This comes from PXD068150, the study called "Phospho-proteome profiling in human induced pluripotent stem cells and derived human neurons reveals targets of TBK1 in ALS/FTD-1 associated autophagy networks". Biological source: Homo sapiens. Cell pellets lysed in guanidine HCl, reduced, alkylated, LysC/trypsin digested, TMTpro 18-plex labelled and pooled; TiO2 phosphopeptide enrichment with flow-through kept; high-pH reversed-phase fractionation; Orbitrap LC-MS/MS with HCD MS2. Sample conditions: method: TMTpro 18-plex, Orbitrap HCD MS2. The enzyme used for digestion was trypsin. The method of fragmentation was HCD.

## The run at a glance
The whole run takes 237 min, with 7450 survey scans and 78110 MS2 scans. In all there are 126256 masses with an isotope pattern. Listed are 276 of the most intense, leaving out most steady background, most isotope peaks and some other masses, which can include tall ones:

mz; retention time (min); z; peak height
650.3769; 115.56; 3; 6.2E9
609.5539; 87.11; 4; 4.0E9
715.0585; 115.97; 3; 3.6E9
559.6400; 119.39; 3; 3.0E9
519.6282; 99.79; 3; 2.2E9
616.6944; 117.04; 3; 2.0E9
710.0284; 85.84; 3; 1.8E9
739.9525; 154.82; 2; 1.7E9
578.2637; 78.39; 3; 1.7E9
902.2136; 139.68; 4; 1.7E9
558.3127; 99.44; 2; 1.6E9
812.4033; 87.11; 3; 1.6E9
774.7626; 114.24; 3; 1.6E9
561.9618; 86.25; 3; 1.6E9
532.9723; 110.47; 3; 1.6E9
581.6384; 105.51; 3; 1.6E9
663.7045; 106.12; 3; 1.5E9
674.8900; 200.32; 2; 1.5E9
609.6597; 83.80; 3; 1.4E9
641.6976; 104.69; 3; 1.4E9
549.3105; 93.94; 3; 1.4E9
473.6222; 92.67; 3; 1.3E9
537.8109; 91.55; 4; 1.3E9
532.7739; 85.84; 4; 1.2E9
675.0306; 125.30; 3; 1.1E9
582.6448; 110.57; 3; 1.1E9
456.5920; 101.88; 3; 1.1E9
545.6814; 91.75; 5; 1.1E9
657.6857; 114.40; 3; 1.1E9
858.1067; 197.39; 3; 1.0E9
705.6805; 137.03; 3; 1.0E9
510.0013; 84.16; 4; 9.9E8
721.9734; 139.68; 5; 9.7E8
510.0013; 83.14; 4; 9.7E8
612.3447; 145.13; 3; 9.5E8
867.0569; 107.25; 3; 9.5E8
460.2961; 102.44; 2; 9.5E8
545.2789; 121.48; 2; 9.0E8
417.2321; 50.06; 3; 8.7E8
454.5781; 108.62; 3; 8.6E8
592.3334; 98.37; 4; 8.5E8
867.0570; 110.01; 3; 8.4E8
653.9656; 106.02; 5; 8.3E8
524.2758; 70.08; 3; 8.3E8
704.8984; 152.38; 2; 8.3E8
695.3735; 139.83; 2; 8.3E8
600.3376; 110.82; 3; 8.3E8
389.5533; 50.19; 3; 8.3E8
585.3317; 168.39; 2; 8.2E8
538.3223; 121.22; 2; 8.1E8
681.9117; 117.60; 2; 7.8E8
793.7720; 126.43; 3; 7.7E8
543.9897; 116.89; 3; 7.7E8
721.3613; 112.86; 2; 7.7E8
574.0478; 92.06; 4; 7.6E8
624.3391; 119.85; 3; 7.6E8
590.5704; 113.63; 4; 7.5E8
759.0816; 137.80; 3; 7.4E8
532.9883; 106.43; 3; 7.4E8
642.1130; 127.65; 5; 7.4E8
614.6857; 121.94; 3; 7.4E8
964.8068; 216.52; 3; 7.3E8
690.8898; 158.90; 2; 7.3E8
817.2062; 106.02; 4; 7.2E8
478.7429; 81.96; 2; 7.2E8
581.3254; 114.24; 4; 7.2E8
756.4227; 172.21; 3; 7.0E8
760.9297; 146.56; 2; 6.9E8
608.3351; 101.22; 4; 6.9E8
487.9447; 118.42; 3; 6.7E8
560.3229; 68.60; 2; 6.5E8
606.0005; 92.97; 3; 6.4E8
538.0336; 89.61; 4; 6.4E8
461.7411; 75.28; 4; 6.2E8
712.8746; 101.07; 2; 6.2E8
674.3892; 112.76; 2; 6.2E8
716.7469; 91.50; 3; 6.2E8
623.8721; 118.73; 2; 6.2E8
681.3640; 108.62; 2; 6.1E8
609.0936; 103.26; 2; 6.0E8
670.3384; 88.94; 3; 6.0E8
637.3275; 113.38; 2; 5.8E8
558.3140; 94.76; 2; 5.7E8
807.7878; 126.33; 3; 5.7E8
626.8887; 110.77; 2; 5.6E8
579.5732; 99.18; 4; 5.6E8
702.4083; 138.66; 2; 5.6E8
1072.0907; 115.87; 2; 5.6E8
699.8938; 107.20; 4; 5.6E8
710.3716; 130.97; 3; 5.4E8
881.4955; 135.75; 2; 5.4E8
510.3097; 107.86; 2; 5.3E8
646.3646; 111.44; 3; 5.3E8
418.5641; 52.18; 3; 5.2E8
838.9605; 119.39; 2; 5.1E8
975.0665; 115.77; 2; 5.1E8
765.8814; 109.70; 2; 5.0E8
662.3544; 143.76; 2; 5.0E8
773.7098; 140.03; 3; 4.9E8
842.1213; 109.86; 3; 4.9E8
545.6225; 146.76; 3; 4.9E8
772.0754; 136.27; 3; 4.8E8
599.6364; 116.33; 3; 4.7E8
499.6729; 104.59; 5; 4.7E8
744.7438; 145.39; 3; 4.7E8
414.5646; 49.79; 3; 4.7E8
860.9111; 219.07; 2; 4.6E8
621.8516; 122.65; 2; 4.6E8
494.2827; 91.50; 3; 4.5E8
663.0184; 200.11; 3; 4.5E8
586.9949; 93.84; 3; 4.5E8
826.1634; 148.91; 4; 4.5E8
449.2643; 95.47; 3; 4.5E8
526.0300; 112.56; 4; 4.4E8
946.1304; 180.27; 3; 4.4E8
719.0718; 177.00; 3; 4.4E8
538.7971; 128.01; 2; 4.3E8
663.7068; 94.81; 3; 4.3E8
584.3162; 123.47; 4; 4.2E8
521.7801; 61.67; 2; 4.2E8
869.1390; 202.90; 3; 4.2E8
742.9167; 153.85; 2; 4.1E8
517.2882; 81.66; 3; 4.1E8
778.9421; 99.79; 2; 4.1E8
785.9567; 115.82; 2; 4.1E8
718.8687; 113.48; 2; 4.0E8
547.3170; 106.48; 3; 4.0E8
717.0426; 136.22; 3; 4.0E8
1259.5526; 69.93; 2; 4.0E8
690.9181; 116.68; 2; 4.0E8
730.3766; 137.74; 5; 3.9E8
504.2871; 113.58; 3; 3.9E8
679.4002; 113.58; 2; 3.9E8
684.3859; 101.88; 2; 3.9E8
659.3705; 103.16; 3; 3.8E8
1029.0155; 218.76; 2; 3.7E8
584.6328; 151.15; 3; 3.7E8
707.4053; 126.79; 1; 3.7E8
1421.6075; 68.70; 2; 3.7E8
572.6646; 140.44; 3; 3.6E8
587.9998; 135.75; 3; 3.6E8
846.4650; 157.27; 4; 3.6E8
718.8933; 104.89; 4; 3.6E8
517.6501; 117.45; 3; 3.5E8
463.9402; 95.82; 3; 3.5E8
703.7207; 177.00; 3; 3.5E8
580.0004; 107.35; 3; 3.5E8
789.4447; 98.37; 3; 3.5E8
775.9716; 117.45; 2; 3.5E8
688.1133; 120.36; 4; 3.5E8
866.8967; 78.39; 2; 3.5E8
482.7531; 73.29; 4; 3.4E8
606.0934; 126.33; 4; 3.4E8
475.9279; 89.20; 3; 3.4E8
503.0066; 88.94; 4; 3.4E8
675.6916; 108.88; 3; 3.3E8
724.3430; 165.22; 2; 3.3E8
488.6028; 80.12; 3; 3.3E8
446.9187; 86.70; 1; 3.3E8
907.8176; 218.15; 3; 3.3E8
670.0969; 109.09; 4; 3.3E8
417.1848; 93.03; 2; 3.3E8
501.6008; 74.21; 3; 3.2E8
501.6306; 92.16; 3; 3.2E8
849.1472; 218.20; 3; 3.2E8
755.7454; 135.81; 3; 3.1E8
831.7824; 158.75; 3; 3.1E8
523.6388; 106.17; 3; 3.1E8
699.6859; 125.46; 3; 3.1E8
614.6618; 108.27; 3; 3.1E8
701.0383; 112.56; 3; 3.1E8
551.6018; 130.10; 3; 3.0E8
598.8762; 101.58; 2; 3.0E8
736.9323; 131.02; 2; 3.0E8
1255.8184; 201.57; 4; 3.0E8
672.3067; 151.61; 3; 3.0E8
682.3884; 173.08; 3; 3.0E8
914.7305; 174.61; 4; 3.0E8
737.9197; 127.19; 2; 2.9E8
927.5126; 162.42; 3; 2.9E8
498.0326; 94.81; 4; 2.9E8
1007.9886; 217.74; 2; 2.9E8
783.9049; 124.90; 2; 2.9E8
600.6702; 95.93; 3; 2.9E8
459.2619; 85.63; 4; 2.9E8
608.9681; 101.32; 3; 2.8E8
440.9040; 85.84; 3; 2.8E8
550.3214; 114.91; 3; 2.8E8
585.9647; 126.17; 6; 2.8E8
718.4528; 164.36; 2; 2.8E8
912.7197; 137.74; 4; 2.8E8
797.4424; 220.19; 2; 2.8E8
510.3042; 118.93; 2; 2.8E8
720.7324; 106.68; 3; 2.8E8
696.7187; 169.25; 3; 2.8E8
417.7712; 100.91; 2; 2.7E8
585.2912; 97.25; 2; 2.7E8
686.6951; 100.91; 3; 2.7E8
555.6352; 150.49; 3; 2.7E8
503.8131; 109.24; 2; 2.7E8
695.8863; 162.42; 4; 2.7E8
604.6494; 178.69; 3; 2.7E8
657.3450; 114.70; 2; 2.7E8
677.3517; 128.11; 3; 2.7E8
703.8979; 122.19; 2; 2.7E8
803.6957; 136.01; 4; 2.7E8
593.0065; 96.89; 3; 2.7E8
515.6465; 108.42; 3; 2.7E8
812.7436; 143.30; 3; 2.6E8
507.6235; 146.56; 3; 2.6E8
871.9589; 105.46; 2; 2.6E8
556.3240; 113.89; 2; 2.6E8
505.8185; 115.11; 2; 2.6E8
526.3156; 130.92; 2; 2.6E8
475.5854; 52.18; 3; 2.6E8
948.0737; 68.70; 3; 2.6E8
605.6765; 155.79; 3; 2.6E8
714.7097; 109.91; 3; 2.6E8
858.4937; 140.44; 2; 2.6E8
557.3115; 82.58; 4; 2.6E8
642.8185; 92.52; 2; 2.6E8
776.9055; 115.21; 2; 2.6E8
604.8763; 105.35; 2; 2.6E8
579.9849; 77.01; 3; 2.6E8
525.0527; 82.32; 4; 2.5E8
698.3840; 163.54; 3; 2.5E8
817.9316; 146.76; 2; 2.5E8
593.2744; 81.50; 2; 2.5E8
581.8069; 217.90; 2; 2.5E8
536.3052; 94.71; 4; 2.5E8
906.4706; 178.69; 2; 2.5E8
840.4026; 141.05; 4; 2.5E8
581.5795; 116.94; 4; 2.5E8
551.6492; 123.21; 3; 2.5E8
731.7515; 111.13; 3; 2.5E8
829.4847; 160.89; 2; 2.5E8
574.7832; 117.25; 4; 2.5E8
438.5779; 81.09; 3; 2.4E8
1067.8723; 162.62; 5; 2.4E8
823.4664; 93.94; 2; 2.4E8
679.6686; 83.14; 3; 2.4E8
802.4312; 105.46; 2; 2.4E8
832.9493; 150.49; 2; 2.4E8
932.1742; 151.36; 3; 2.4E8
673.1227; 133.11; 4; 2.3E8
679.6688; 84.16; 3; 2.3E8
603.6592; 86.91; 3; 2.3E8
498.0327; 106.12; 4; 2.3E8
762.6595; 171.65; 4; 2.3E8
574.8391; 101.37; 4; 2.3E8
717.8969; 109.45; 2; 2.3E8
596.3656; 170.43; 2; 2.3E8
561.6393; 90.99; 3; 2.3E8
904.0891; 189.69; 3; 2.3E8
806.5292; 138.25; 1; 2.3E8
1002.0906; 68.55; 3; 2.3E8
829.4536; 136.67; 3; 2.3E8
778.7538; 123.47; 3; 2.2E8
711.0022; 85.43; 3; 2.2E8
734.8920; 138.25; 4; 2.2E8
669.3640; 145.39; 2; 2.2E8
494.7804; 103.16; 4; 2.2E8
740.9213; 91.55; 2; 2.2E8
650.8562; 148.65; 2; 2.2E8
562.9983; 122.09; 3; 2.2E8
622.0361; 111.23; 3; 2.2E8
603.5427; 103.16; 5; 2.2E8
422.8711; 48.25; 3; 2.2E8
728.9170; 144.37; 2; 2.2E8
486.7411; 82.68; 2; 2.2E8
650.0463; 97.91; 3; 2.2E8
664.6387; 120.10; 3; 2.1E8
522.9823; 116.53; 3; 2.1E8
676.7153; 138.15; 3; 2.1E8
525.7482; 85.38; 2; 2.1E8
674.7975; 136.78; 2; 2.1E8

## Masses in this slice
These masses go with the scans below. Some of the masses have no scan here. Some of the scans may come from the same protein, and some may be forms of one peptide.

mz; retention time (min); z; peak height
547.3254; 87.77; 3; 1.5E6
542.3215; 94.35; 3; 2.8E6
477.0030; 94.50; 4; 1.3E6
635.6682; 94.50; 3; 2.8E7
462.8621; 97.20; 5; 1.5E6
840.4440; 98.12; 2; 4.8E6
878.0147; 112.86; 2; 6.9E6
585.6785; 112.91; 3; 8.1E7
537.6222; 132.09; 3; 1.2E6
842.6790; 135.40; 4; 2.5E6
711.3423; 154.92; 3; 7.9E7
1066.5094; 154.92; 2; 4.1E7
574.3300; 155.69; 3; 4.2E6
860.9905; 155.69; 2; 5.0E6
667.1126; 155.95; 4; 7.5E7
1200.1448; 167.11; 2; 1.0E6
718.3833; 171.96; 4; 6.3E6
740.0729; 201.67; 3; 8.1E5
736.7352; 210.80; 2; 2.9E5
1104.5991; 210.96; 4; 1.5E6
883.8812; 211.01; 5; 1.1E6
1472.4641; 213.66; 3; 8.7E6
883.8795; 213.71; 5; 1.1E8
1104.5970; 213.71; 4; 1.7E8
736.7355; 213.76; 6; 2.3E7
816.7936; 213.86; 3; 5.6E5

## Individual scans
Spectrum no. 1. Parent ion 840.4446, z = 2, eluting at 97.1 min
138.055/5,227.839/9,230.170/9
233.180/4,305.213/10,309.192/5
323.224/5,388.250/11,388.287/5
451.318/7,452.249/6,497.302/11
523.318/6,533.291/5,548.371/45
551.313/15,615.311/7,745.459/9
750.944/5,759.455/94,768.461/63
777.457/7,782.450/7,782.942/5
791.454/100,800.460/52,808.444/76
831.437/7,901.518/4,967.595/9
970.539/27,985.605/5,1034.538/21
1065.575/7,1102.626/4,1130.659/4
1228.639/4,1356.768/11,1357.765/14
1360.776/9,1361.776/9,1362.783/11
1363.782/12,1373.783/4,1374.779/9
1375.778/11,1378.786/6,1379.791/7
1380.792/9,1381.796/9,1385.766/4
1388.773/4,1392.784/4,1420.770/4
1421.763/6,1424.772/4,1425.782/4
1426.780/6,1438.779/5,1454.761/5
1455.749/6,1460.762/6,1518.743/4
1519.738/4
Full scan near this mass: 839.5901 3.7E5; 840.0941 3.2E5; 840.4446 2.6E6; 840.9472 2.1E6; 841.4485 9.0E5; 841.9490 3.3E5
Ranking:
1. (tmtpro)-M(ox)YPPRS(ph)PK(tmtpro) (very strong, 99%)
Source protein: Ataxin-2-like protein (ATXN2L, Q8WWM7)
Peak labels:
parent-H3PO4++: 791.454
parent-CH4SO++: 808.444
y2: 548.371
b6-H3PO4: 1034.538
b2-CH4SO: 551.313
whole tag: 305.213
y6-H3PO4: 967.595
parent-H2O++: 831.437
b2: 615.311
y6: 1065.575
y1: 451.318
b1: 452.249
y6++: 533.291
b5-CH4SO: 901.518
y7: 1228.639
y7-H3PO4: 1130.659

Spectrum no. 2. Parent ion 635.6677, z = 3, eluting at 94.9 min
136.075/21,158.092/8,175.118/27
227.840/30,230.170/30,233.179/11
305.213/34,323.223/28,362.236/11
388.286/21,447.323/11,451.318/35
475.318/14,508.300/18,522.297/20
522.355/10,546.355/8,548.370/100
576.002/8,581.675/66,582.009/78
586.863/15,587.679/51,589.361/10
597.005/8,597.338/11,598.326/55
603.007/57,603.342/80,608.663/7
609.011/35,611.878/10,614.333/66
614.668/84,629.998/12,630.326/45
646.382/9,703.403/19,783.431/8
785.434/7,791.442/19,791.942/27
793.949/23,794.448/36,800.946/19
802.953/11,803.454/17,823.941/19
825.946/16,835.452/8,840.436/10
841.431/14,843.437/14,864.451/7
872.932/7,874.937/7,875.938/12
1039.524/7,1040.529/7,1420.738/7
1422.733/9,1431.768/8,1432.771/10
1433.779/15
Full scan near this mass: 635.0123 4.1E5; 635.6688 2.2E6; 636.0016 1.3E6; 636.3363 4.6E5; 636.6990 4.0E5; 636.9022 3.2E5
Ranking:
1. (tmtpro)-GINGGPSRM(ox)S(ph)PK(tmtpro) (very strong, 98%)
Source protein: Ataxin-2-like protein (ATXN2L, Q8WWM7)
Peak labels:
y2: 548.370
parent-CH4SO+++ isotope: 614.668
parent-H3PO4+++ isotope: 603.342
parent-CH4SO+++: 614.333
parent-H3PO4+++: 603.007
b10-H3PO4++: 630.326
y1: 451.318
whole tag: 305.213
b8++: 522.297
b5: 703.403
b2: 475.318
a2: 447.323
b1: 362.236
b3: 589.361
b4: 646.382
b6-NH3: 783.431

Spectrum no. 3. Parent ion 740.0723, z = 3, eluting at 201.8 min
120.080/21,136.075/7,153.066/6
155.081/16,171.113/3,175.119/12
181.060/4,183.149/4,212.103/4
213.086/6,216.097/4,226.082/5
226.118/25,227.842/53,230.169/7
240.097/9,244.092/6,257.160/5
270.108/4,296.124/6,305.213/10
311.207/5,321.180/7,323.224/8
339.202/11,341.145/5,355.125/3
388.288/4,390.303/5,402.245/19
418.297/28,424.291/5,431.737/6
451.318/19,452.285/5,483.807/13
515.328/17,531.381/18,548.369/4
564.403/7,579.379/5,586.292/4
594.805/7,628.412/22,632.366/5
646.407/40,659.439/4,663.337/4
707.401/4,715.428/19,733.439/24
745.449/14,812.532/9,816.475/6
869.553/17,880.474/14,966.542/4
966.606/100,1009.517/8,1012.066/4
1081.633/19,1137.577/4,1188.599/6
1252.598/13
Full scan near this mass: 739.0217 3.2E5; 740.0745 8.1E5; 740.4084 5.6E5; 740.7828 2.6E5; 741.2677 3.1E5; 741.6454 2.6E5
Ranking:
1. (tmtpro)-LLDSM(ox)EQDPGALLLGAVR (very strong, 99%)
Source protein: Vacuolar fusion protein MON1 homolog B (MON1B, Q7L1V2)
Peak labels:
y10: 966.606
b3: 646.407
b1: 418.297
internal-PGA: 226.118
b4: 733.439
y6: 628.412
y11: 1081.633
y4: 402.245
b4-H2O: 715.428
b2: 531.381
y9: 869.553
y5: 515.328
internal-PG: 155.081
b5: 880.474
y10++: 483.807
b8: 1252.598
y1: 175.119
internal-PGAL: 339.202
whole tag: 305.213
y8: 812.532
b6: 1009.517
internal-QD: 244.092
b5-CH4SO: 816.475
b8-CH4SO: 1188.599
internal-DP: 213.086
internal-QDP: 341.145
y2-NH3: 257.160
internal-PGALL: 452.285
a1: 390.303
b7: 1137.577
internal-QD-CO: 216.097
internal-DPG: 270.108
internal-LG: 171.113

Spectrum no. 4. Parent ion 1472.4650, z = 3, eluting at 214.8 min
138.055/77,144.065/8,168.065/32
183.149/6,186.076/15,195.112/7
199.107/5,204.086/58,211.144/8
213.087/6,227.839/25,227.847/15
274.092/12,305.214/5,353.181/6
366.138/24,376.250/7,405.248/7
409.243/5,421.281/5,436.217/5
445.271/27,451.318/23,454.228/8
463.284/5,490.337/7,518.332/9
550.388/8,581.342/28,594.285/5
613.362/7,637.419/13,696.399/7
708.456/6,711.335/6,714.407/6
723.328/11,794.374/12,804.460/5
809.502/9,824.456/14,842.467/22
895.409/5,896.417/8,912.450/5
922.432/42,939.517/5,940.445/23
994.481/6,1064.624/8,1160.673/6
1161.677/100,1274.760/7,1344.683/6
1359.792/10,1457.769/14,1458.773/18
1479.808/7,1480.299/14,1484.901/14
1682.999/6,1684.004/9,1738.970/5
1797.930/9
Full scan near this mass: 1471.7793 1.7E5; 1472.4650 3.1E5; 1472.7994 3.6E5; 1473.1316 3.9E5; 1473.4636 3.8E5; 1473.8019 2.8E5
Ranking:
1. (tmtpro)-AS(ph)PATQPPPLLPPSATGPDATVGGPAPTPLLPPSATASVK(tmtpro) (strong, 90%)
Source protein: KH domain-containing, RNA-binding, signal transduction-associated protein 1 (KHDRBS1, Q07666)
Peak labels:
y9: 1161.677
b6-H2O: 922.432
y9++: 581.342
b2-H3PO4: 445.271
y1: 451.318
b6: 940.445
b6-H3PO4: 842.467
b11 isotope: 1458.773
y29++ isotope: 1480.299
b11: 1457.769
y12: 1484.901
y3: 637.419
b5-H2O: 794.374
b11-H3PO4: 1359.792
internal-PPPLL: 518.332
y14 isotope: 1684.004
y5: 809.502
y8: 1064.624
internal-PL: 211.144
internal-PPSAT: 454.228
y2: 550.388
internal-PP: 195.112
b1: 376.250
y10: 1274.760
y29++: 1479.808
internal-PPPL: 405.248
b4-H3PO4: 613.362
b5-H3PO4: 714.407
y4: 708.456
internal-PD: 213.087
internal-PPSA: 353.181
internal-PL-CO: 183.149
b10: 1344.683
y14: 1682.999
b4: 711.335
b7-H3PO4: 939.517
whole tag: 305.214
internal-PT: 199.107
a6: 912.450
internal-PTPL: 409.243
internal-PPLL: 421.281

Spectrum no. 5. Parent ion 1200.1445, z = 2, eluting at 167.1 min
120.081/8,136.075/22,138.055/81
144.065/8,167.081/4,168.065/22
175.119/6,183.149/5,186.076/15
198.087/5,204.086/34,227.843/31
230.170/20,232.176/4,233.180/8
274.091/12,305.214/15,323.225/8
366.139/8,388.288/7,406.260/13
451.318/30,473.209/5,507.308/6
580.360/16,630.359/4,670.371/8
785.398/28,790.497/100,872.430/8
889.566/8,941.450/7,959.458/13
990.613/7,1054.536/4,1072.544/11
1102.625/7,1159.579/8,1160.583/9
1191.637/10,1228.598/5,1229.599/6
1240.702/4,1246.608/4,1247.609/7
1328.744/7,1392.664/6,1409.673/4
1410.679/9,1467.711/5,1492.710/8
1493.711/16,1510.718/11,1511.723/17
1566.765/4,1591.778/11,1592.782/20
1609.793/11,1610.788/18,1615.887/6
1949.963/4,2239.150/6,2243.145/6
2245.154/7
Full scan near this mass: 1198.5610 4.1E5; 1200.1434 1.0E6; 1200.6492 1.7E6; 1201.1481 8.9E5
Ranking:
1. (tmtpro)-TTYDSSLSSYTVPLEK(tmtpro) (very strong, 99%)
Source protein: Ataxin-2-like protein (ATXN2L, Q8WWM7)
Peak labels:
y4: 790.497
y1: 451.318
b4: 785.398
imm Y: 136.075
b12-H2O isotope: 1592.782
b12 isotope: 1610.788
b11 isotope: 1511.723
y2: 580.360
whole tag: 305.214
b1: 406.260
b6: 959.458
b11: 1510.718
b7: 1072.544
b12: 1609.793
b12-H2O: 1591.778
parent-NH3++: 1191.637
b8 isotope: 1160.583
b8: 1159.579
b11-H2O: 1492.710
b5: 872.430
y5: 889.566
b3: 670.371
y6: 990.613
b6-H2O: 941.450
b9-H2O isotope: 1229.599
b2: 507.308
b9-H2O: 1228.598
b7-H2O: 1054.536
b10: 1409.673
y8: 1240.702
b9: 1246.608

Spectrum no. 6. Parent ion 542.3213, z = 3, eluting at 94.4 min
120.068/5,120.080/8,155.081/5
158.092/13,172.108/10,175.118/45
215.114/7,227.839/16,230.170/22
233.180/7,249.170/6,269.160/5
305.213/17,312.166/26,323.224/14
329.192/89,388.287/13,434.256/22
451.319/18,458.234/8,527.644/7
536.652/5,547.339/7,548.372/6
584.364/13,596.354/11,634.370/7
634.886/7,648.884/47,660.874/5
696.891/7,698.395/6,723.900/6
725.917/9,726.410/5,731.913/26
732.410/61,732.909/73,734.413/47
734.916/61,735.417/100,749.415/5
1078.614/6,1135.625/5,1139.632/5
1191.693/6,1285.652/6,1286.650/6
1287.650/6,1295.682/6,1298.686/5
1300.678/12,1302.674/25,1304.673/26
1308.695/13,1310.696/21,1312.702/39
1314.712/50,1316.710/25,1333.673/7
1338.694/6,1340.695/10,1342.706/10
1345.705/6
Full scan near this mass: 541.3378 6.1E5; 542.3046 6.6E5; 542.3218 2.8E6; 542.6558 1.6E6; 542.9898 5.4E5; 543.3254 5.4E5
Ranking:
1. (tmtpro)-ELSTK(tmtpro)EPGR (very strong, 99%)
Source protein: Ataxin-2-like protein (ATXN2L, Q8WWM7)
Peak labels:
b4: 735.417
y3: 329.192
b6++: 648.884
y1: 175.118
y3-NH3: 312.166
b1: 434.256
whole tag: 305.213
y1-NH3: 158.092
b5++: 584.364
y8++: 596.354
b8++: 725.917
y4: 458.234
y2-NH3: 215.114
b3: 634.370
b2: 547.339
y7: 1078.614
y8: 1191.693

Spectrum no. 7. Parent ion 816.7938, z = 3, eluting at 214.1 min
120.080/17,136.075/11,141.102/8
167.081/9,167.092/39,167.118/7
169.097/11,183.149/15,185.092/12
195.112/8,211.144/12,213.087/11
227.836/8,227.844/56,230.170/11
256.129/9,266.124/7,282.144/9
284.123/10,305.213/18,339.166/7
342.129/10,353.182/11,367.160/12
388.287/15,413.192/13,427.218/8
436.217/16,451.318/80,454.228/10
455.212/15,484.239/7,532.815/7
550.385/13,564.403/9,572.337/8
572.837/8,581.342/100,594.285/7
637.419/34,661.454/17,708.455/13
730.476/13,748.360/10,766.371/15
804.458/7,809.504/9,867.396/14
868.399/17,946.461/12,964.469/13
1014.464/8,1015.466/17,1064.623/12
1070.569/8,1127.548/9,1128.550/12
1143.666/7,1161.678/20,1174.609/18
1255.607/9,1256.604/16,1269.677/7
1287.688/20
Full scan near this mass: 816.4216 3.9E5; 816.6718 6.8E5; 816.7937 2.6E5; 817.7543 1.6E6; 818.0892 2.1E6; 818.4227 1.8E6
Compared with scan 4, the neutral mass is about 1967.01 Da lighter. Recurring here: scan 4's y1, y2, y3, y4, y5, y8, y9 and y9++.
Ranking:
1. (tmtpro)-VGGPAPT(ph)PLLPPSATASVK(tmtpro) (very strong, 99%)
Source protein: KH domain-containing, RNA-binding, signal transduction-associated protein 1 (KHDRBS1, Q07666)
Peak labels:
y9++: 581.342
y1: 451.318
y3: 637.419
b10: 1287.688
y9: 1161.678
b9: 1174.609
whole tag: 305.213
y4: 708.455
y2: 550.385
y8: 1064.623
b7-H2O: 946.461
internal-PPSA: 353.182
internal-PPSAT: 454.228
internal-PPS: 282.144
internal-PSA: 256.129
y5: 809.504
y9-H2O++ isotope: 572.837
y9-H2O++: 572.337
b10-H2O: 1269.677
y8++: 532.815
y9-H2O: 1143.666

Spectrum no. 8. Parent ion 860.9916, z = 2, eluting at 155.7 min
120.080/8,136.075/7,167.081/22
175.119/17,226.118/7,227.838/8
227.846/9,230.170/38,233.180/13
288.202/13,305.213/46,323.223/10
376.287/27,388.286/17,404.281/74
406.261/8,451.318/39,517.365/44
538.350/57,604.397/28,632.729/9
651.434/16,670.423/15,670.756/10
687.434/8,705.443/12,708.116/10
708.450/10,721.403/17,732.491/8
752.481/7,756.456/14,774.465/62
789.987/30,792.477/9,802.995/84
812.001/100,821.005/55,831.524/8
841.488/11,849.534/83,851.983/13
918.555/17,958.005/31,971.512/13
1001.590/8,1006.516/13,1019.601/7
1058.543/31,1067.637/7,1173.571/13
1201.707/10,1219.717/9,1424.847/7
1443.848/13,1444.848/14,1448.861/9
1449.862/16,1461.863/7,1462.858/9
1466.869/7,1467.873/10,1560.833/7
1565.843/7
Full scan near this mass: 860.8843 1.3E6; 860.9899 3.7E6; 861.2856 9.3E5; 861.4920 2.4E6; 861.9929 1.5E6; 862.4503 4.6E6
Ranking:
1. (tmtpro)-VLSTS(ph)PTISK(tmtpro) (very strong, 99%)
Source protein: IQ domain-containing protein E (IQCE, Q6IPM2)
Peak labels:
parent-H3PO4++: 812.001
y5: 849.534
b1: 404.281
b5-H3PO4: 774.465
y2: 538.350
whole tag: 305.213
b2: 517.365
y1: 451.318
b3: 604.397
a1: 376.287
y6-H3PO4: 918.555
y3: 651.434
parent-H2O++: 851.983
b4: 705.443
y9-H3PO4: 1219.717
b4-H2O: 687.434
y5-H2O: 831.524
y4: 752.481
y7-H3PO4: 1019.601

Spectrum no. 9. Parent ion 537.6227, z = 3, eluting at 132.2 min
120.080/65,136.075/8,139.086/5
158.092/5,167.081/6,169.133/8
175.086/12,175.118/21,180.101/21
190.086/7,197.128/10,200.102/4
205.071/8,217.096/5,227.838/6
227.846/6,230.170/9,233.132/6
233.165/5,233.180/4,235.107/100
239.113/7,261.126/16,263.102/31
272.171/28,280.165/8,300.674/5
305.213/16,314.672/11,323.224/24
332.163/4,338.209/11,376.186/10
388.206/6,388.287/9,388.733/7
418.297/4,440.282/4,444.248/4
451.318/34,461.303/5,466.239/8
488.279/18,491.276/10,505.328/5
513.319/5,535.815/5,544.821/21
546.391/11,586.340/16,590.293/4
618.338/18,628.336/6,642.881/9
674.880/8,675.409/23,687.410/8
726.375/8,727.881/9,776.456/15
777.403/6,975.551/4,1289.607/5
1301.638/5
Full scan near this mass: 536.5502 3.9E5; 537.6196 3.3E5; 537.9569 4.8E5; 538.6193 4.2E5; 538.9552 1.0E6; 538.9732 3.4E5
Ranking:
1. DFLM(ox)LAQTHSK(tmtpro) (very strong, 99%)
Source protein: Oxysterol-binding protein 1 (OSBP, P22059)
Peak labels:
a2: 235.107
imm F: 120.080
y1: 451.318
b2: 263.102
y3: 675.409
y7++: 544.821
y8++: 618.338
y6++: 488.279
whole tag: 305.213
internal-LM(ox): 261.126
y8-CH4SO++: 586.340
y4: 776.456
y3++: 338.209
b3: 376.186
y9-CH4SO++: 642.881
y9++: 674.880
internal-TH: 239.113
y4++: 388.733
internal-LM(ox)-CO: 233.132
y7-H2O++: 535.815
internal-AQ: 200.102
y6: 975.551
internal-M(ox)LA: 332.163
y5-NH3++: 444.248

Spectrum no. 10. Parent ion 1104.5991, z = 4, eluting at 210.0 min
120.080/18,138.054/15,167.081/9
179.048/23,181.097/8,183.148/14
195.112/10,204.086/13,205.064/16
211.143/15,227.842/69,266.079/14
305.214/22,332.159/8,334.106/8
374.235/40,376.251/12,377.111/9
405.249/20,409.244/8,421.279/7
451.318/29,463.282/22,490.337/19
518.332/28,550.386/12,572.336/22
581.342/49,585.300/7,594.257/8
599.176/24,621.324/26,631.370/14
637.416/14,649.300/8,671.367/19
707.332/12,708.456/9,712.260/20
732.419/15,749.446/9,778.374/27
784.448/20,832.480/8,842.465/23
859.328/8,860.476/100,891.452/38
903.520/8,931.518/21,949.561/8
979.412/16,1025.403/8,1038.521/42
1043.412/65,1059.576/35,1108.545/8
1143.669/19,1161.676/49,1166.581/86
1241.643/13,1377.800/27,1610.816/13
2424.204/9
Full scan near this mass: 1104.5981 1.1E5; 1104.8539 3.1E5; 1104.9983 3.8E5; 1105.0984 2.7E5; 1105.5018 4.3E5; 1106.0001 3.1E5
Ranking:
1. (tmtpro)-ASPATQPPPLLPPSATGPDATVGGPAPTPLLPPS(ph)ATASVK(tmtpro) (weak, 45%)
2. (tmtpro)-ASPATQPPPLLPPSATGPDATVGGPAPTPLLPPSAT(ph)ASVK(tmtpro) (very weak, 35%)
3. (tmtpro)-ASPATQPPPLLPPSATGPDATVGGPAPT(ph)PLLPPSATASVK(tmtpro) (very weak, 5%)
4. another sequence or form (very weak, 15%)
Source protein: KH domain-containing, RNA-binding, signal transduction-associated protein 1 (KHDRBS1, Q07666)
Peak labels for the leading candidate:
b6: 860.476
y1: 451.318
internal-PPPLL: 518.332
b11: 1377.800
y9++: 621.324
b6-H2O: 842.465
y9-H3PO4++: 572.336
whole tag: 305.214
b2: 463.282
internal-PPPL: 405.249
y9-H3PO4: 1143.669
b5: 732.419
y3: 637.416
b4: 631.370
y9: 1241.643
b1: 376.251
y2: 550.386
y4: 708.456
y7-H3PO4: 949.561
a6: 832.480
internal-PTPL: 409.244
internal-PPLL: 421.279

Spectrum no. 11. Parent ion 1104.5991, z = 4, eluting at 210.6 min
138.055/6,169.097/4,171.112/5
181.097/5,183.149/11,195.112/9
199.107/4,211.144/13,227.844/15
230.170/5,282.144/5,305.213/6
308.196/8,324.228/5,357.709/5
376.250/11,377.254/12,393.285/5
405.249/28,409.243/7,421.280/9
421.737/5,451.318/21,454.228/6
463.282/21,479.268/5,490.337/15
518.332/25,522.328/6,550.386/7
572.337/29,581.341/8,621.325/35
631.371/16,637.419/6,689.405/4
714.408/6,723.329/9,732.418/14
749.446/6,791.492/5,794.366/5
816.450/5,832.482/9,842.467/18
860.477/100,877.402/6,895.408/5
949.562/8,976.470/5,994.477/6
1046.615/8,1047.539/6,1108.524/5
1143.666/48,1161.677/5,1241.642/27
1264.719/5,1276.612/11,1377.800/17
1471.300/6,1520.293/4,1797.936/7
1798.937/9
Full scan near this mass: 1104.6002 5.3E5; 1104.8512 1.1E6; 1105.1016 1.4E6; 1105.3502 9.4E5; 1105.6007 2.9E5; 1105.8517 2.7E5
Same neutral mass as scan 4, at another charge, but 4 min earlier. A modification may sit on another residue here, which would move the fragments between the two sites. Recurring here: that scan's b1, y1, y2 and y3.
Ranking:
1. (tmtpro)-ASPATQPPPLLPPSATGPDATVGGPAPTPLLPPSAT(ph)ASVK(tmtpro) (moderate, 75%)
2. (tmtpro)-ASPATQPPPLLPPSATGPDATVGGPAPTPLLPPS(ph)ATASVK(tmtpro) (very weak, 5%)
3. (tmtpro)-ASPATQPPPLLPPSATGPDATVGGPAPTPLLPPSATAS(ph)VK(tmtpro) (very weak, 5%)
Source protein: KH domain-containing, RNA-binding, signal transduction-associated protein 1 (KHDRBS1, Q07666)
Peak labels for the leading candidate:
b6: 860.477
y9-H3PO4: 1143.666
y9++: 621.325
y9-H3PO4++: 572.337
internal-PPPL: 405.249
y9: 1241.642
internal-PPPLL: 518.332
b2: 463.282
y1: 451.318
b6-H2O: 842.467
b11: 1377.800
b4: 631.371
b5: 732.418
internal-PL: 211.144
b1: 376.250
internal-PL-CO: 183.149
internal-PPLL: 421.280
internal-PP: 195.112
a6: 832.482
y7-H3PO4: 949.562
y8-H3PO4: 1046.615
internal-PPL: 308.196
y2: 550.386
internal-PTPL: 409.243
y3: 637.419
b5-H2O: 714.408
internal-PPSAT: 454.228
whole tag: 305.213
internal-PTPLL: 522.328
y7: 1047.539
internal-PT-H2O: 181.097
internal-PPS: 282.144
internal-PLL: 324.228
y5-H3PO4: 791.492
b10: 1264.719
internal-PT-CO: 171.112
internal-PA: 169.097
internal-PT: 199.107

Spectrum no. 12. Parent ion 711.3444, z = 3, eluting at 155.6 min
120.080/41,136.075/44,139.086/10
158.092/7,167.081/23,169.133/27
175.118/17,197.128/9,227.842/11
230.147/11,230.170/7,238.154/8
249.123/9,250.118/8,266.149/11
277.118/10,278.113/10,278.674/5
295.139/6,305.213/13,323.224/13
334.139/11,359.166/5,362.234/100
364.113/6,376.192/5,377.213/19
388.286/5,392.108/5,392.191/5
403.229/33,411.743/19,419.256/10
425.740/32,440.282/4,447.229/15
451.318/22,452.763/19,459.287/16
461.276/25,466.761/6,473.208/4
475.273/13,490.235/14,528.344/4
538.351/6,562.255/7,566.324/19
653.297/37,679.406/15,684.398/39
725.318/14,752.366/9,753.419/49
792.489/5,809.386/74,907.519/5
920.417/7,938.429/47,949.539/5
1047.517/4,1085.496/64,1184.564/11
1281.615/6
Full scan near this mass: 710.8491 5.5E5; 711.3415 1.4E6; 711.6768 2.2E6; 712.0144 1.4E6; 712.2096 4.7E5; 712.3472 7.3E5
Ranking:
1. (tmtpro)-GPPQS(ph)PVFEGVYNNSR (very strong, 99%)
Source protein: Ataxin-2-like protein (ATXN2L, Q8WWM7)
Peak labels:
b1: 362.234
y7: 809.386
y9: 1085.496
b5-H3PO4: 753.419
y8: 938.429
imm Y: 136.075
imm F: 120.080
b4: 684.398
y5: 653.297
internal-PV-CO: 169.133
y1: 175.118
b2: 459.287
y4: 490.235
whole tag: 305.213
internal-FEG: 334.139
y10: 1184.564
internal-YN: 278.113
internal-FE: 277.118
y6: 752.366
internal-PV: 197.128
internal-FE-CO: 249.123
internal-YN-CO: 250.118
y1-NH3: 158.092
y8-H2O: 920.417
y11: 1281.615
b7-H3PO4: 949.539
y3: 376.192
y3-NH3: 359.166
y4-NH3: 473.208
a3: 528.344
b7: 1047.517

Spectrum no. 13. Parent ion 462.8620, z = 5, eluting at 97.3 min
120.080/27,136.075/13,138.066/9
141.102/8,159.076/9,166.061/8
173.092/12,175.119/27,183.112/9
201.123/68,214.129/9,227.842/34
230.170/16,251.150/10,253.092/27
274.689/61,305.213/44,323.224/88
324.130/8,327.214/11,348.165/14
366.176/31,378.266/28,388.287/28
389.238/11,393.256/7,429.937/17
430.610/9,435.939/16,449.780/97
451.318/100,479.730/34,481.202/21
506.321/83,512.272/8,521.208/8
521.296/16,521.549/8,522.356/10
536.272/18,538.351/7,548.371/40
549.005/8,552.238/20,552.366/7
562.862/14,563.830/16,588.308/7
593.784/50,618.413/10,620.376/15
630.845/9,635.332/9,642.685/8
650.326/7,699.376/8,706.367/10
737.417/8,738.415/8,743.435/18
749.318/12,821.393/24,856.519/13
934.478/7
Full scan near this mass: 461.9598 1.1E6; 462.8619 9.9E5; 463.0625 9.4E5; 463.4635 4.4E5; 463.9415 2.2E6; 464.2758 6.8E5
Ranking:
1. (tmtpro)-DLHDANTDLIGRHPK(tmtpro) (strong, 90%)
Source protein: Monocarboxylate transporter 1 (SLC16A1, P53985)
Peak labels:
y1: 451.318
y5++: 449.780
y6++: 506.321
y2++: 274.689
b8++: 593.784
whole tag: 305.213
y2: 548.371
internal-LHD: 366.176
b7++: 536.272
y8++: 620.376
y7++: 562.862
internal-IGR: 327.214
internal-HDA: 324.130
b9++: 650.326
b13+++: 588.308

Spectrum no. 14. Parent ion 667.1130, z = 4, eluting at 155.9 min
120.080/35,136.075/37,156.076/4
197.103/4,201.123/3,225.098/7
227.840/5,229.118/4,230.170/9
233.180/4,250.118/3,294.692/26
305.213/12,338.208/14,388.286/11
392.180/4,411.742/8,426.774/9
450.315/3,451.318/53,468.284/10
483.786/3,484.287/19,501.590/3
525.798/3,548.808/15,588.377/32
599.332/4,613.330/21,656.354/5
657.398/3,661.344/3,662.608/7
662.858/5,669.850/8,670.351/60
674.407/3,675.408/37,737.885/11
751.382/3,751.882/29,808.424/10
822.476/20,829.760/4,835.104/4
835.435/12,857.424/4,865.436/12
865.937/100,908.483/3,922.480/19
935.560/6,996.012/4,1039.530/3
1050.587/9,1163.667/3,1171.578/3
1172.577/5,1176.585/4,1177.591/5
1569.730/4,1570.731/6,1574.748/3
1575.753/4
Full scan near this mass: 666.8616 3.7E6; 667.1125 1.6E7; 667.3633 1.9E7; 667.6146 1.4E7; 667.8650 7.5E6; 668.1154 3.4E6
Ranking:
1. (tmtpro)-K(tmtpro)DDEENYLDLFSHK(tmtpro) (very strong, 99%)
Source protein: KH domain-containing, RNA-binding, signal transduction-associated protein 1 (KHDRBS1, Q07666)
Peak labels:
b9++: 865.937
b6++: 670.351
y1: 451.318
imm Y: 136.075
y3: 675.408
imm F: 120.080
y2: 588.377
b7++: 751.882
y2++: 294.692
b5++: 613.330
y4: 822.476
b3++: 484.287
b10++: 922.480
b4++: 548.808
y3++: 338.208
whole tag: 305.213
y5++: 468.284
b8++: 808.424
y6: 1050.587
b2++: 426.774
y4++: 411.742
parent-H2O++++: 662.608
internal-SH: 225.098
y5: 935.560
parent-NH3++++: 662.858
b9-NH3++: 857.424
b11++: 996.012
internal-SH-CO: 197.103
internal-YLD: 392.180
internal-LD: 229.118
y6++: 525.798
b12++: 1039.530
internal-LD-CO: 201.123
b6-H2O++: 661.344
y7: 1163.667
y3-H2O: 657.398

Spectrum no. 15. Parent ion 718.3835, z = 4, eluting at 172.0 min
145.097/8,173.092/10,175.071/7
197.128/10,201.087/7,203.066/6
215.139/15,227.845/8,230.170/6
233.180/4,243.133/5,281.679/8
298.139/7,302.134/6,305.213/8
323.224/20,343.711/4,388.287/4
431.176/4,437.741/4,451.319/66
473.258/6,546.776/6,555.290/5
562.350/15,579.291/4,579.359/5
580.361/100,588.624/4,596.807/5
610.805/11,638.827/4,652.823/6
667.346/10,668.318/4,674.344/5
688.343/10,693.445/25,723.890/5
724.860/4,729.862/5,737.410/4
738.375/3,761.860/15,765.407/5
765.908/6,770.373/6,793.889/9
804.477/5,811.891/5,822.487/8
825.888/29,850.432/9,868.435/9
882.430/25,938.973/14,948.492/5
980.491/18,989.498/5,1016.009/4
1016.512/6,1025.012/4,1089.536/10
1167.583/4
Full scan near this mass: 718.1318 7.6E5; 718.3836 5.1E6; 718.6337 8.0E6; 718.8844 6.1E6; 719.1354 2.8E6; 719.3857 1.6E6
Ranking:
1. (tmtpro)-DSLDPSFTHAM(ox)QLLTAEIEK(tmtpro) (very strong, 99%)
Source protein: KH domain-containing, RNA-binding, signal transduction-associated protein 1 (KHDRBS1, Q07666)
Peak labels:
y2: 580.361
y1: 451.319
b12++: 825.888
y3: 693.445
b13++: 882.430
b15-H2O++: 980.491
y2-H2O: 562.350
b11++: 761.860
internal-LT: 215.139
b14++: 938.973
b10++: 688.343
internal-TA: 173.092
internal-LT-H2O: 197.128
b17++: 1089.536
y4: 822.487
internal-TA-CO: 145.097
whole tag: 305.213
y2-H2O++: 281.679
internal-AE: 201.087
internal-TAE: 302.134
b9++: 652.823
b16-H2O++ isotope: 1016.512
y4-H2O: 804.477
internal-EI: 243.133
b15++: 989.498
b8: 1167.583
b16++: 1025.012
b16-H2O++: 1016.009

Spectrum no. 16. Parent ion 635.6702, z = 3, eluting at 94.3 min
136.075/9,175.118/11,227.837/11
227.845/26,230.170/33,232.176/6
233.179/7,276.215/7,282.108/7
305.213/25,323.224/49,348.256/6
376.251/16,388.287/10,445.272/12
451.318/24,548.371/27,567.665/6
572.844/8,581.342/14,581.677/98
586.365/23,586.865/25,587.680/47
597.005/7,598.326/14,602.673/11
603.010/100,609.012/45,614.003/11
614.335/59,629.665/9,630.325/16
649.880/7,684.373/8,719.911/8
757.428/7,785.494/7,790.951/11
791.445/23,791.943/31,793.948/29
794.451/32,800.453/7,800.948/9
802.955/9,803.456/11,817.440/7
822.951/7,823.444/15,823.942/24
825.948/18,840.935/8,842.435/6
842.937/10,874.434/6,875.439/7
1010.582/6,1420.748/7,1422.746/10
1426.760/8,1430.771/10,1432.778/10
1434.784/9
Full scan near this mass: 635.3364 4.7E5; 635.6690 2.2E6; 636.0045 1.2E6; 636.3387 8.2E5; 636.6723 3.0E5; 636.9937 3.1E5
Ranking:
1. (tmtpro)-GINGGPSRM(ox)S(ph)PK(tmtpro) (moderate, 75%)
2. (tmtpro)-GINGGPS(ph)RM(ox)SPK(tmtpro) (very weak, 15%)
Source protein: Ataxin-2-like protein (ATXN2L, Q8WWM7)
Peak labels for the leading candidate:
parent-H3PO4+++: 603.010
parent-CH4SO+++: 614.335
y2: 548.371
whole tag: 305.213
y1: 451.318
b10-H3PO4++: 630.325
parent-H2O+++: 629.665
b6: 800.453

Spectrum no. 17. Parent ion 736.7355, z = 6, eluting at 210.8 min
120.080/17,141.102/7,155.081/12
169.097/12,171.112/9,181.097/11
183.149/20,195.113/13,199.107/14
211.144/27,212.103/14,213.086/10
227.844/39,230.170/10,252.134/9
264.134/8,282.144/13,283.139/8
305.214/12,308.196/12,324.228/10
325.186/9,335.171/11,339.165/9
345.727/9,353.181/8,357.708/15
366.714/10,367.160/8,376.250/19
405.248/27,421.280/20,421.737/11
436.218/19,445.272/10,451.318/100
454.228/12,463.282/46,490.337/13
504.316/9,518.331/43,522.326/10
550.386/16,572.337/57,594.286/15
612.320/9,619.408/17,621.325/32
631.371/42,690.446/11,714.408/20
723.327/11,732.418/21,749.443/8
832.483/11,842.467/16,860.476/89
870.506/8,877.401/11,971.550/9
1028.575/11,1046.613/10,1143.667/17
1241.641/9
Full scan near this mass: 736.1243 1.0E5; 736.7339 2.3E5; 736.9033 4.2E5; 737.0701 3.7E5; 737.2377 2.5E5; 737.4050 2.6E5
Same neutral mass as scan 4, at another charge, but 4 min earlier. A modification may sit on another residue here, which would move the fragments between the two sites. The peaks in common include scan 4's b1, y1 and y2.
Ranking:
1. (tmtpro)-ASPATQPPPLLPPSATGPDATVGGPAPTPLLPPSATAS(ph)VK(tmtpro) (strong, 90%)
Source protein: KH domain-containing, RNA-binding, signal transduction-associated protein 1 (KHDRBS1, Q07666)
Peak labels:
y1: 451.318
b6: 860.476
y9-H3PO4++: 572.337
b2: 463.282
internal-PPPLL: 518.331
b4: 631.371
y9++: 621.325
internal-PL: 211.144
internal-PPPL: 405.248
b5: 732.418
internal-PL-CO: 183.149
internal-PPLL: 421.280
b5-H2O: 714.408
b1: 376.250
y3-H3PO4: 619.408
y9-H3PO4: 1143.667
y2: 550.386
b6-H2O: 842.467
internal-PT: 199.107
internal-GGP: 212.103
internal-PP: 195.113
internal-PPS: 282.144
internal-PPSAT: 454.228
internal-PPL: 308.196
whole tag: 305.214
internal-GP: 155.081
internal-PA: 169.097
internal-PT-H2O: 181.097
a6: 832.483
y4-H3PO4: 690.446
y8-H3PO4: 1046.613
internal-PD: 213.086
internal-PLL: 324.228
b2-H2O: 445.272
internal-PTPLL: 522.326
y9-H2O++: 612.320
y4-H3PO4++: 345.727
internal-PT-CO: 171.112
y9: 1241.641
internal-PPSA: 353.181
internal-PPS-H2O: 264.134
internal-GGPA: 283.139
internal-PA-CO: 141.102

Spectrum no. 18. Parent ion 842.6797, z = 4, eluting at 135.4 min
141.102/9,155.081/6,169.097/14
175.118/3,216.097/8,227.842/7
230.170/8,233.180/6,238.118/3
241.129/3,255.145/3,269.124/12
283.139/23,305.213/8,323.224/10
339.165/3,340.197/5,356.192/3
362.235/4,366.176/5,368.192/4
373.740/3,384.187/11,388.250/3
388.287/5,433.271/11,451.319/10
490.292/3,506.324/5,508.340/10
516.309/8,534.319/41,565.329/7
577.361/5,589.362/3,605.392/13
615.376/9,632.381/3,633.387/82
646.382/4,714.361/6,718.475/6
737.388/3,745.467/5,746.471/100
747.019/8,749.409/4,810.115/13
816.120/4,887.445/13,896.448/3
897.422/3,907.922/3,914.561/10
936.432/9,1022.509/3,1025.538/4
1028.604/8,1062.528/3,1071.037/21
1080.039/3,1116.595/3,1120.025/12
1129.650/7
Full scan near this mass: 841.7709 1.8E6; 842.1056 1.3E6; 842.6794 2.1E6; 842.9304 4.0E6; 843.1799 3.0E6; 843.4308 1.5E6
Ranking:
1. (tmtpro)-GATVLPANTPGNVGSGK(tmtpro)DQC(cam)C(cam)S(ph)GK(tmtpro) (very strong, 98%)
Source protein: Oxysterol-binding protein 1 (OSBP, P22059)
Peak labels:
b5: 746.471
b4: 633.387
b3: 534.319
internal-PAN: 283.139
y15-H3PO4++: 1071.037
internal-PA: 169.097
a4: 605.392
y11-H3PO4++: 887.445
y15++: 1120.025
internal-PGN: 269.124
internal-PANT: 384.187
b2: 433.271
y1: 451.319
b7: 914.561
y2: 508.340
b4-H2O: 615.376
y11++: 936.432
internal-PA-CO: 141.102
b3-H2O: 516.309
y15+++: 747.019
whole tag: 305.213
b8: 1028.604
internal-NT: 216.097
b9: 1129.650
a5: 718.475
internal-PG: 155.081
y3-H3PO4: 577.361
a3: 506.324
internal-PGNV: 368.192
b1: 362.235
y14-H3PO4++: 1022.509
y10++: 907.922
y4-H3PO4: 737.388
y5-H3PO4: 897.422

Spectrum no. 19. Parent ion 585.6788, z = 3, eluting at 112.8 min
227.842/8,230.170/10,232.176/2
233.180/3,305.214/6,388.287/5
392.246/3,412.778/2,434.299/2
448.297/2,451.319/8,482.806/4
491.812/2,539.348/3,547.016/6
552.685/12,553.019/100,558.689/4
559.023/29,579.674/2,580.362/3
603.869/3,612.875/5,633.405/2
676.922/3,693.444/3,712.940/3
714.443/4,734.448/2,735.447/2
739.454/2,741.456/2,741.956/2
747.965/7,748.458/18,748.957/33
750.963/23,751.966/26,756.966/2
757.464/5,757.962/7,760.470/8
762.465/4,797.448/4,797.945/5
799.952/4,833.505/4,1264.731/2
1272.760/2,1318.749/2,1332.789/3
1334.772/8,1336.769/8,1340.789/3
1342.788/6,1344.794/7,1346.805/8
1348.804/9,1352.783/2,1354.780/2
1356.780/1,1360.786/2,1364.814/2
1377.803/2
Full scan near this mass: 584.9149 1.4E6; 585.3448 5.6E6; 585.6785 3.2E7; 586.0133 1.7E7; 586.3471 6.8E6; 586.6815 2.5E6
Ranking:
1. (tmtpro)-SK(tmtpro)AS(ph)LEK(tmtpro) (very strong, 99%)
Source protein: Monocarboxylate transporter 1 (SLC16A1, P53985)
Peak labels:
parent-H3PO4+++: 553.019
y1: 451.319
whole tag: 305.214
y4-H3PO4: 762.465
b4-H3PO4++: 482.806
y5-H3PO4: 833.505
y3: 693.444
b1: 392.246
b6-H3PO4++: 603.869
b5-H3PO4++: 539.348
y2: 580.362
b3++: 448.297
b2++: 412.778
parent-H2O+++: 579.674
y6-H3PO4++: 633.405

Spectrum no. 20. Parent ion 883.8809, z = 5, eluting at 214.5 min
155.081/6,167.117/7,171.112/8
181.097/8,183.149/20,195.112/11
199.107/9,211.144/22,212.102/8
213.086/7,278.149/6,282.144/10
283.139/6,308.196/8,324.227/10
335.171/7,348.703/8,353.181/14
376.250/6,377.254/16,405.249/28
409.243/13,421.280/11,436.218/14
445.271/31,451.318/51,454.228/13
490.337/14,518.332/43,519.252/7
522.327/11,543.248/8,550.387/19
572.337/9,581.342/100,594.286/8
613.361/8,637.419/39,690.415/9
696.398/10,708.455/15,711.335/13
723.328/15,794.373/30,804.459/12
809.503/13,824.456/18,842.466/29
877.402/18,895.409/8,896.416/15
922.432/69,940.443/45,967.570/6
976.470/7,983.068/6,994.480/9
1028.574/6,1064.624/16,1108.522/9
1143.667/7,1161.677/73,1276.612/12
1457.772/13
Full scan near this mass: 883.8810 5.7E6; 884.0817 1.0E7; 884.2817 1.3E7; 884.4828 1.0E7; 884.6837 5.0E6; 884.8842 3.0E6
The same neutral mass as scan 17, in a different charge state, but 4 min later. A modification may sit on another residue here, which would move the fragments between the two sites. Shared peaks include that scan's b1, y1 and y2.
Ranking:
1. (tmtpro)-AS(ph)PATQPPPLLPPSATGPDATVGGPAPTPLLPPSATASVK(tmtpro) (strong, 90%)
Source protein: KH domain-containing, RNA-binding, signal transduction-associated protein 1 (KHDRBS1, Q07666)
Peak labels:
y9++: 581.342
y9: 1161.677
b6-H2O: 922.432
y1: 451.318
b6: 940.443
internal-PPPLL: 518.332
y3: 637.419
b2-H3PO4: 445.271
b5-H2O: 794.373
b6-H3PO4: 842.466
internal-PPPL: 405.249
internal-PL: 211.144
internal-PL-CO: 183.149
y2: 550.387
y8: 1064.624
y4: 708.455
internal-PPSA: 353.181
internal-PPSAT: 454.228
b4: 711.335
y5: 809.503
b11: 1457.772
internal-PTPL: 409.243
internal-PTPLL: 522.327
internal-PPLL: 421.280
internal-PP: 195.112
internal-PLL: 324.227
internal-PPS: 282.144
internal-PT: 199.107
y9-H2O++: 572.337
b2: 543.248
internal-PPL: 308.196
internal-PT-H2O: 181.097
internal-PT-CO: 171.112
internal-GGP: 212.102
b4-H3PO4: 613.361
internal-PD: 213.086
y9-H2O: 1143.667
internal-PP-CO: 167.117
internal-GGPA: 283.139
y7: 967.570
internal-GP: 155.081
y18++: 983.068
b1: 376.250

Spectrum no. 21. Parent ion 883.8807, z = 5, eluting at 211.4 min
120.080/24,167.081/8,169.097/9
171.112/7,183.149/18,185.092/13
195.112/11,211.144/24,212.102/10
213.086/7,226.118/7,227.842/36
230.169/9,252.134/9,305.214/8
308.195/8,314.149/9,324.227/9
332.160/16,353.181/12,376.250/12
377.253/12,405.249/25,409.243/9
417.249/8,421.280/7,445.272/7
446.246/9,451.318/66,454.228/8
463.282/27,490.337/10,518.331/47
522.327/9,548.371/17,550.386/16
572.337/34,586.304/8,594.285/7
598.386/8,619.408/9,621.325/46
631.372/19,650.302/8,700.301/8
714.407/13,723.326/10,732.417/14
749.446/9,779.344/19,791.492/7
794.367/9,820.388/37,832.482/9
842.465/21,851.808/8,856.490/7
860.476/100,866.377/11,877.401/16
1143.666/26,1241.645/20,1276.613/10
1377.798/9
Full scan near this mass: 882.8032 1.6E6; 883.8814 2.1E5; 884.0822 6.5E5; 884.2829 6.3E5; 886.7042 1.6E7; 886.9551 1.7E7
Same precursor as scan 20, but 3 min earlier. A modification may sit on another residue here, which would move the fragments between the two sites. The peaks in common include scan 20's b1, y1 and y2.
Ranking:
1. (tmtpro)-ASPATQPPPLLPPSATGPDATVGGPAPTPLLPPSATAS(ph)VK(tmtpro) (strong, 85%)
2. (tmtpro)-ASPATQPPPLLPPSATGPDATVGGPAPTPLLPPSAT(ph)ASVK(tmtpro) (very weak, 5%)
Source protein: KH domain-containing, RNA-binding, signal transduction-associated protein 1 (KHDRBS1, Q07666)
Peak labels for the leading candidate:
b6: 860.476
y1: 451.318
internal-PPPLL: 518.331
y9++: 621.325
y9-H3PO4++: 572.337
b2: 463.282
y9-H3PO4: 1143.666
internal-PPPL: 405.249
internal-PL: 211.144
b6-H2O: 842.465
y9: 1241.645
b4: 631.372
internal-PL-CO: 183.149
y2: 550.386
b5: 732.417
internal-SP: 185.092
b5-H2O: 714.407
b1: 376.250
internal-PPSA: 353.181
internal-PP: 195.112
internal-GGP: 212.102
a6: 832.482
y3-H3PO4: 619.408
internal-PLL: 324.227
internal-PTPL: 409.243
internal-PTPLL: 522.327
internal-PA: 169.097
b11: 1377.798
internal-PPSAT: 454.228
internal-SP-H2O: 167.081
internal-PPL: 308.195
whole tag: 305.214
internal-PD: 213.086
y5-H3PO4: 791.492
internal-PPLL: 421.280
internal-QP: 226.118
b2-H2O: 445.272

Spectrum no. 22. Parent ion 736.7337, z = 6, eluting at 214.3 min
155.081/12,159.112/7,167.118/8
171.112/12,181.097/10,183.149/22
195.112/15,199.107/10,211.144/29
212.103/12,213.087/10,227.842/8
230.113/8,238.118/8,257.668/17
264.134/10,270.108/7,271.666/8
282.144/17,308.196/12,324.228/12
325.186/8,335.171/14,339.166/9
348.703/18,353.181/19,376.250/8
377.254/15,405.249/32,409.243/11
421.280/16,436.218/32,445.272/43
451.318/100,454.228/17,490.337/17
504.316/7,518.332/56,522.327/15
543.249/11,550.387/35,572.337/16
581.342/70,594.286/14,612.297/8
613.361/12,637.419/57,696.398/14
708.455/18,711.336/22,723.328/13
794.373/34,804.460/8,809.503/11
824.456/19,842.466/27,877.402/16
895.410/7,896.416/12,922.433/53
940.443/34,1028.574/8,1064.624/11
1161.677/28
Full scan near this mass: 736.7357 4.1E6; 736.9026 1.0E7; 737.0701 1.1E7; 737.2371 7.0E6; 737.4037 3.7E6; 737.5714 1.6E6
Same neutral mass as scan 21, at another charge, but 3 min later. A modification may sit on another residue here, which would move the fragments between the two sites. Recurring here: that scan's b1, y1 and y2.
Ranking:
1. (tmtpro)-AS(ph)PATQPPPLLPPSATGPDATVGGPAPTPLLPPSATASVK(tmtpro) (strong, 90%)
Source protein: KH domain-containing, RNA-binding, signal transduction-associated protein 1 (KHDRBS1, Q07666)
Peak labels:
y1: 451.318
y9++: 581.342
y3: 637.419
internal-PPPLL: 518.332
b6-H2O: 922.433
b2-H3PO4: 445.272
y2: 550.387
b5-H2O: 794.373
b6: 940.443
internal-PPPL: 405.249
internal-PL: 211.144
y9: 1161.677
b6-H3PO4: 842.466
internal-PL-CO: 183.149
b4: 711.336
internal-PPSA: 353.181
y4: 708.455
internal-PPS: 282.144
internal-PPSAT: 454.228
internal-PPLL: 421.280
y9-H2O++: 572.337
internal-PP: 195.112
internal-PTPLL: 522.327
b4-H3PO4: 613.361
internal-GGP: 212.103
internal-PLL: 324.228
internal-PPL: 308.196
internal-GP: 155.081
internal-PT-CO: 171.112
b2: 543.249
internal-PTPL: 409.243
y8: 1064.624
y5: 809.503
internal-PT: 199.107
internal-PPS-H2O: 264.134
internal-PT-H2O: 181.097
internal-PD: 213.087
b1: 376.250
internal-TQ: 230.113
internal-PP-CO: 167.118
internal-GPD: 270.108

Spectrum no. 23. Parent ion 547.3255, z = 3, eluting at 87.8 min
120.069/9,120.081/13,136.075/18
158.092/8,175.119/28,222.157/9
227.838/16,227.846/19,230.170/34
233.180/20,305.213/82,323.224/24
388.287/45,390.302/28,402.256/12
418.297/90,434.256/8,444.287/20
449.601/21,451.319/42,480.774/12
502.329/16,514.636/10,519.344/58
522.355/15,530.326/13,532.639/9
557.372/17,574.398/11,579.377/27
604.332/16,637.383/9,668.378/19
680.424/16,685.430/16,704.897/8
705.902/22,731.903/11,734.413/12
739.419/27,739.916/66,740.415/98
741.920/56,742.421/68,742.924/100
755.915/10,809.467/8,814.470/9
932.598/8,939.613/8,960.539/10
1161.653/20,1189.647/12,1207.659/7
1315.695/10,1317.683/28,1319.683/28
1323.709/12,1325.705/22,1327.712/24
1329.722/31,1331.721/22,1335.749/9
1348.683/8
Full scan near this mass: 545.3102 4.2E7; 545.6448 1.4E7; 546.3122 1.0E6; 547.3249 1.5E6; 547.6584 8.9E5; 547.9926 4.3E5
Ranking:
1. (tmtpro)-RLQEETGAK(tmtpro) (strong, 90%)
Source protein: KH domain-containing, RNA-binding, signal transduction-associated protein 1 (KHDRBS1, Q07666) (or a close relative)
Peak labels:
whole tag: 305.213
y1: 451.319
y3: 579.377
a8: 1161.653
b2-NH3: 557.372
b3-NH3: 685.430
y4: 680.424
y2: 522.355
b5++: 480.774
b8: 1189.647
b2: 574.398
b5: 960.539
b4-NH3: 814.470
y5: 809.467

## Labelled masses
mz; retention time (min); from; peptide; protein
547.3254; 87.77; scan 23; (tmtpro)-RLQEETGAK(tmtpro); KHDRBS1 (or a close relative)
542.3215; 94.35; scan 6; (tmtpro)-ELSTK(tmtpro)EPGR; ATXN2L
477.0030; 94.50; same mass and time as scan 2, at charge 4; (tmtpro)-GINGGPSRM(ox)S(ph)PK(tmtpro); ATXN2L
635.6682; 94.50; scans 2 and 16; (tmtpro)-GINGGPSRM(ox)S(ph)PK(tmtpro); ATXN2L
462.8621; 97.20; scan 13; (tmtpro)-DLHDANTDLIGRHPK(tmtpro); SLC16A1
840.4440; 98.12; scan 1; (tmtpro)-M(ox)YPPRS(ph)PK(tmtpro); ATXN2L
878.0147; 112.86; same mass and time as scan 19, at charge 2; (tmtpro)-SK(tmtpro)AS(ph)LEK(tmtpro); SLC16A1
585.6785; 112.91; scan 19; (tmtpro)-SK(tmtpro)AS(ph)LEK(tmtpro); SLC16A1
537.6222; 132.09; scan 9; DFLM(ox)LAQTHSK(tmtpro); OSBP
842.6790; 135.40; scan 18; (tmtpro)-GATVLPANTPGNVGSGK(tmtpro)DQC(cam)C(cam)S(ph)GK(tmtpro); OSBP
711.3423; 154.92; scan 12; (tmtpro)-GPPQS(ph)PVFEGVYNNSR; ATXN2L
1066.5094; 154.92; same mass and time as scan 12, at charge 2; (tmtpro)-GPPQS(ph)PVFEGVYNNSR; ATXN2L
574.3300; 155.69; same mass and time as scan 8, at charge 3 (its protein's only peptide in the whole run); (tmtpro)-VLSTS(ph)PTISK(tmtpro); IQCE (rests on one peptide)
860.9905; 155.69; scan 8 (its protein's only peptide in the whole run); (tmtpro)-VLSTS(ph)PTISK(tmtpro); IQCE (rests on one peptide)
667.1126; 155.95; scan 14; (tmtpro)-K(tmtpro)DDEENYLDLFSHK(tmtpro); KHDRBS1
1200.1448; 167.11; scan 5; (tmtpro)-TTYDSSLSSYTVPLEK(tmtpro); ATXN2L
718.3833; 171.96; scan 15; (tmtpro)-DSLDPSFTHAM(ox)QLLTAEIEK(tmtpro); KHDRBS1
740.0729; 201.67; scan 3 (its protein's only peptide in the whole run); (tmtpro)-LLDSM(ox)EQDPGALLLGAVR; MON1B (rests on one peptide)
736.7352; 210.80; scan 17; (tmtpro)-ASPATQPPPLLPPSATGPDATVGGPAPTPLLPPSATAS(ph)VK(tmtpro); KHDRBS1
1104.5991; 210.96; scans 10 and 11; (tmtpro)-ASPATQPPPLLPPSATGPDATVGGPAPTPLLPPSAT(ph)ASVK(tmtpro) (site uncertain); KHDRBS1
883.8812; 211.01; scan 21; (tmtpro)-ASPATQPPPLLPPSATGPDATVGGPAPTPLLPPSATAS(ph)VK(tmtpro) (site uncertain); KHDRBS1
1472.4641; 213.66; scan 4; (tmtpro)-AS(ph)PATQPPPLLPPSATGPDATVGGPAPTPLLPPSATASVK(tmtpro); KHDRBS1
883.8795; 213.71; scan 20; (tmtpro)-AS(ph)PATQPPPLLPPSATGPDATVGGPAPTPLLPPSATASVK(tmtpro); KHDRBS1
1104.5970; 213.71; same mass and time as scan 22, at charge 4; (tmtpro)-AS(ph)PATQPPPLLPPSATGPDATVGGPAPTPLLPPSATASVK(tmtpro); KHDRBS1
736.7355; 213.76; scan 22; (tmtpro)-AS(ph)PATQPPPLLPPSATGPDATVGGPAPTPLLPPSATASVK(tmtpro); KHDRBS1
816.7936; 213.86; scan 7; (tmtpro)-VGGPAPT(ph)PLLPPSATASVK(tmtpro); KHDRBS1

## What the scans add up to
- Scans 1, 2, 5, 6, 12 and 16: 5 peptides of Ataxin-2-like protein (ATXN2L, Q8WWM7). These scans cover residues 107-122, 268-283, 400-411, 444-451 and 508-516 of its 1075 residues.
- Scans 4, 7, 10, 11, 14, 15, 17, 20, 21, 22 and 23: 5 peptides of KH domain-containing, RNA-binding, signal transduction-associated protein 1 (KHDRBS1, Q07666). These scans cover residues 57-96, 112-131, 139-152 and 186-194 of its 443 residues. 1 of the peptides could also come from a close relative.
- Scans 9 and 18: 2 peptides of Oxysterol-binding protein 1 (OSBP, P22059). These scans cover residues 278-288 and 324-347 of its 807 residues.
- Scans 13 and 19: 2 peptides of Monocarboxylate transporter 1 (SLC16A1, P53985). These scans cover residues 210-216 and 225-239 of its 500 residues.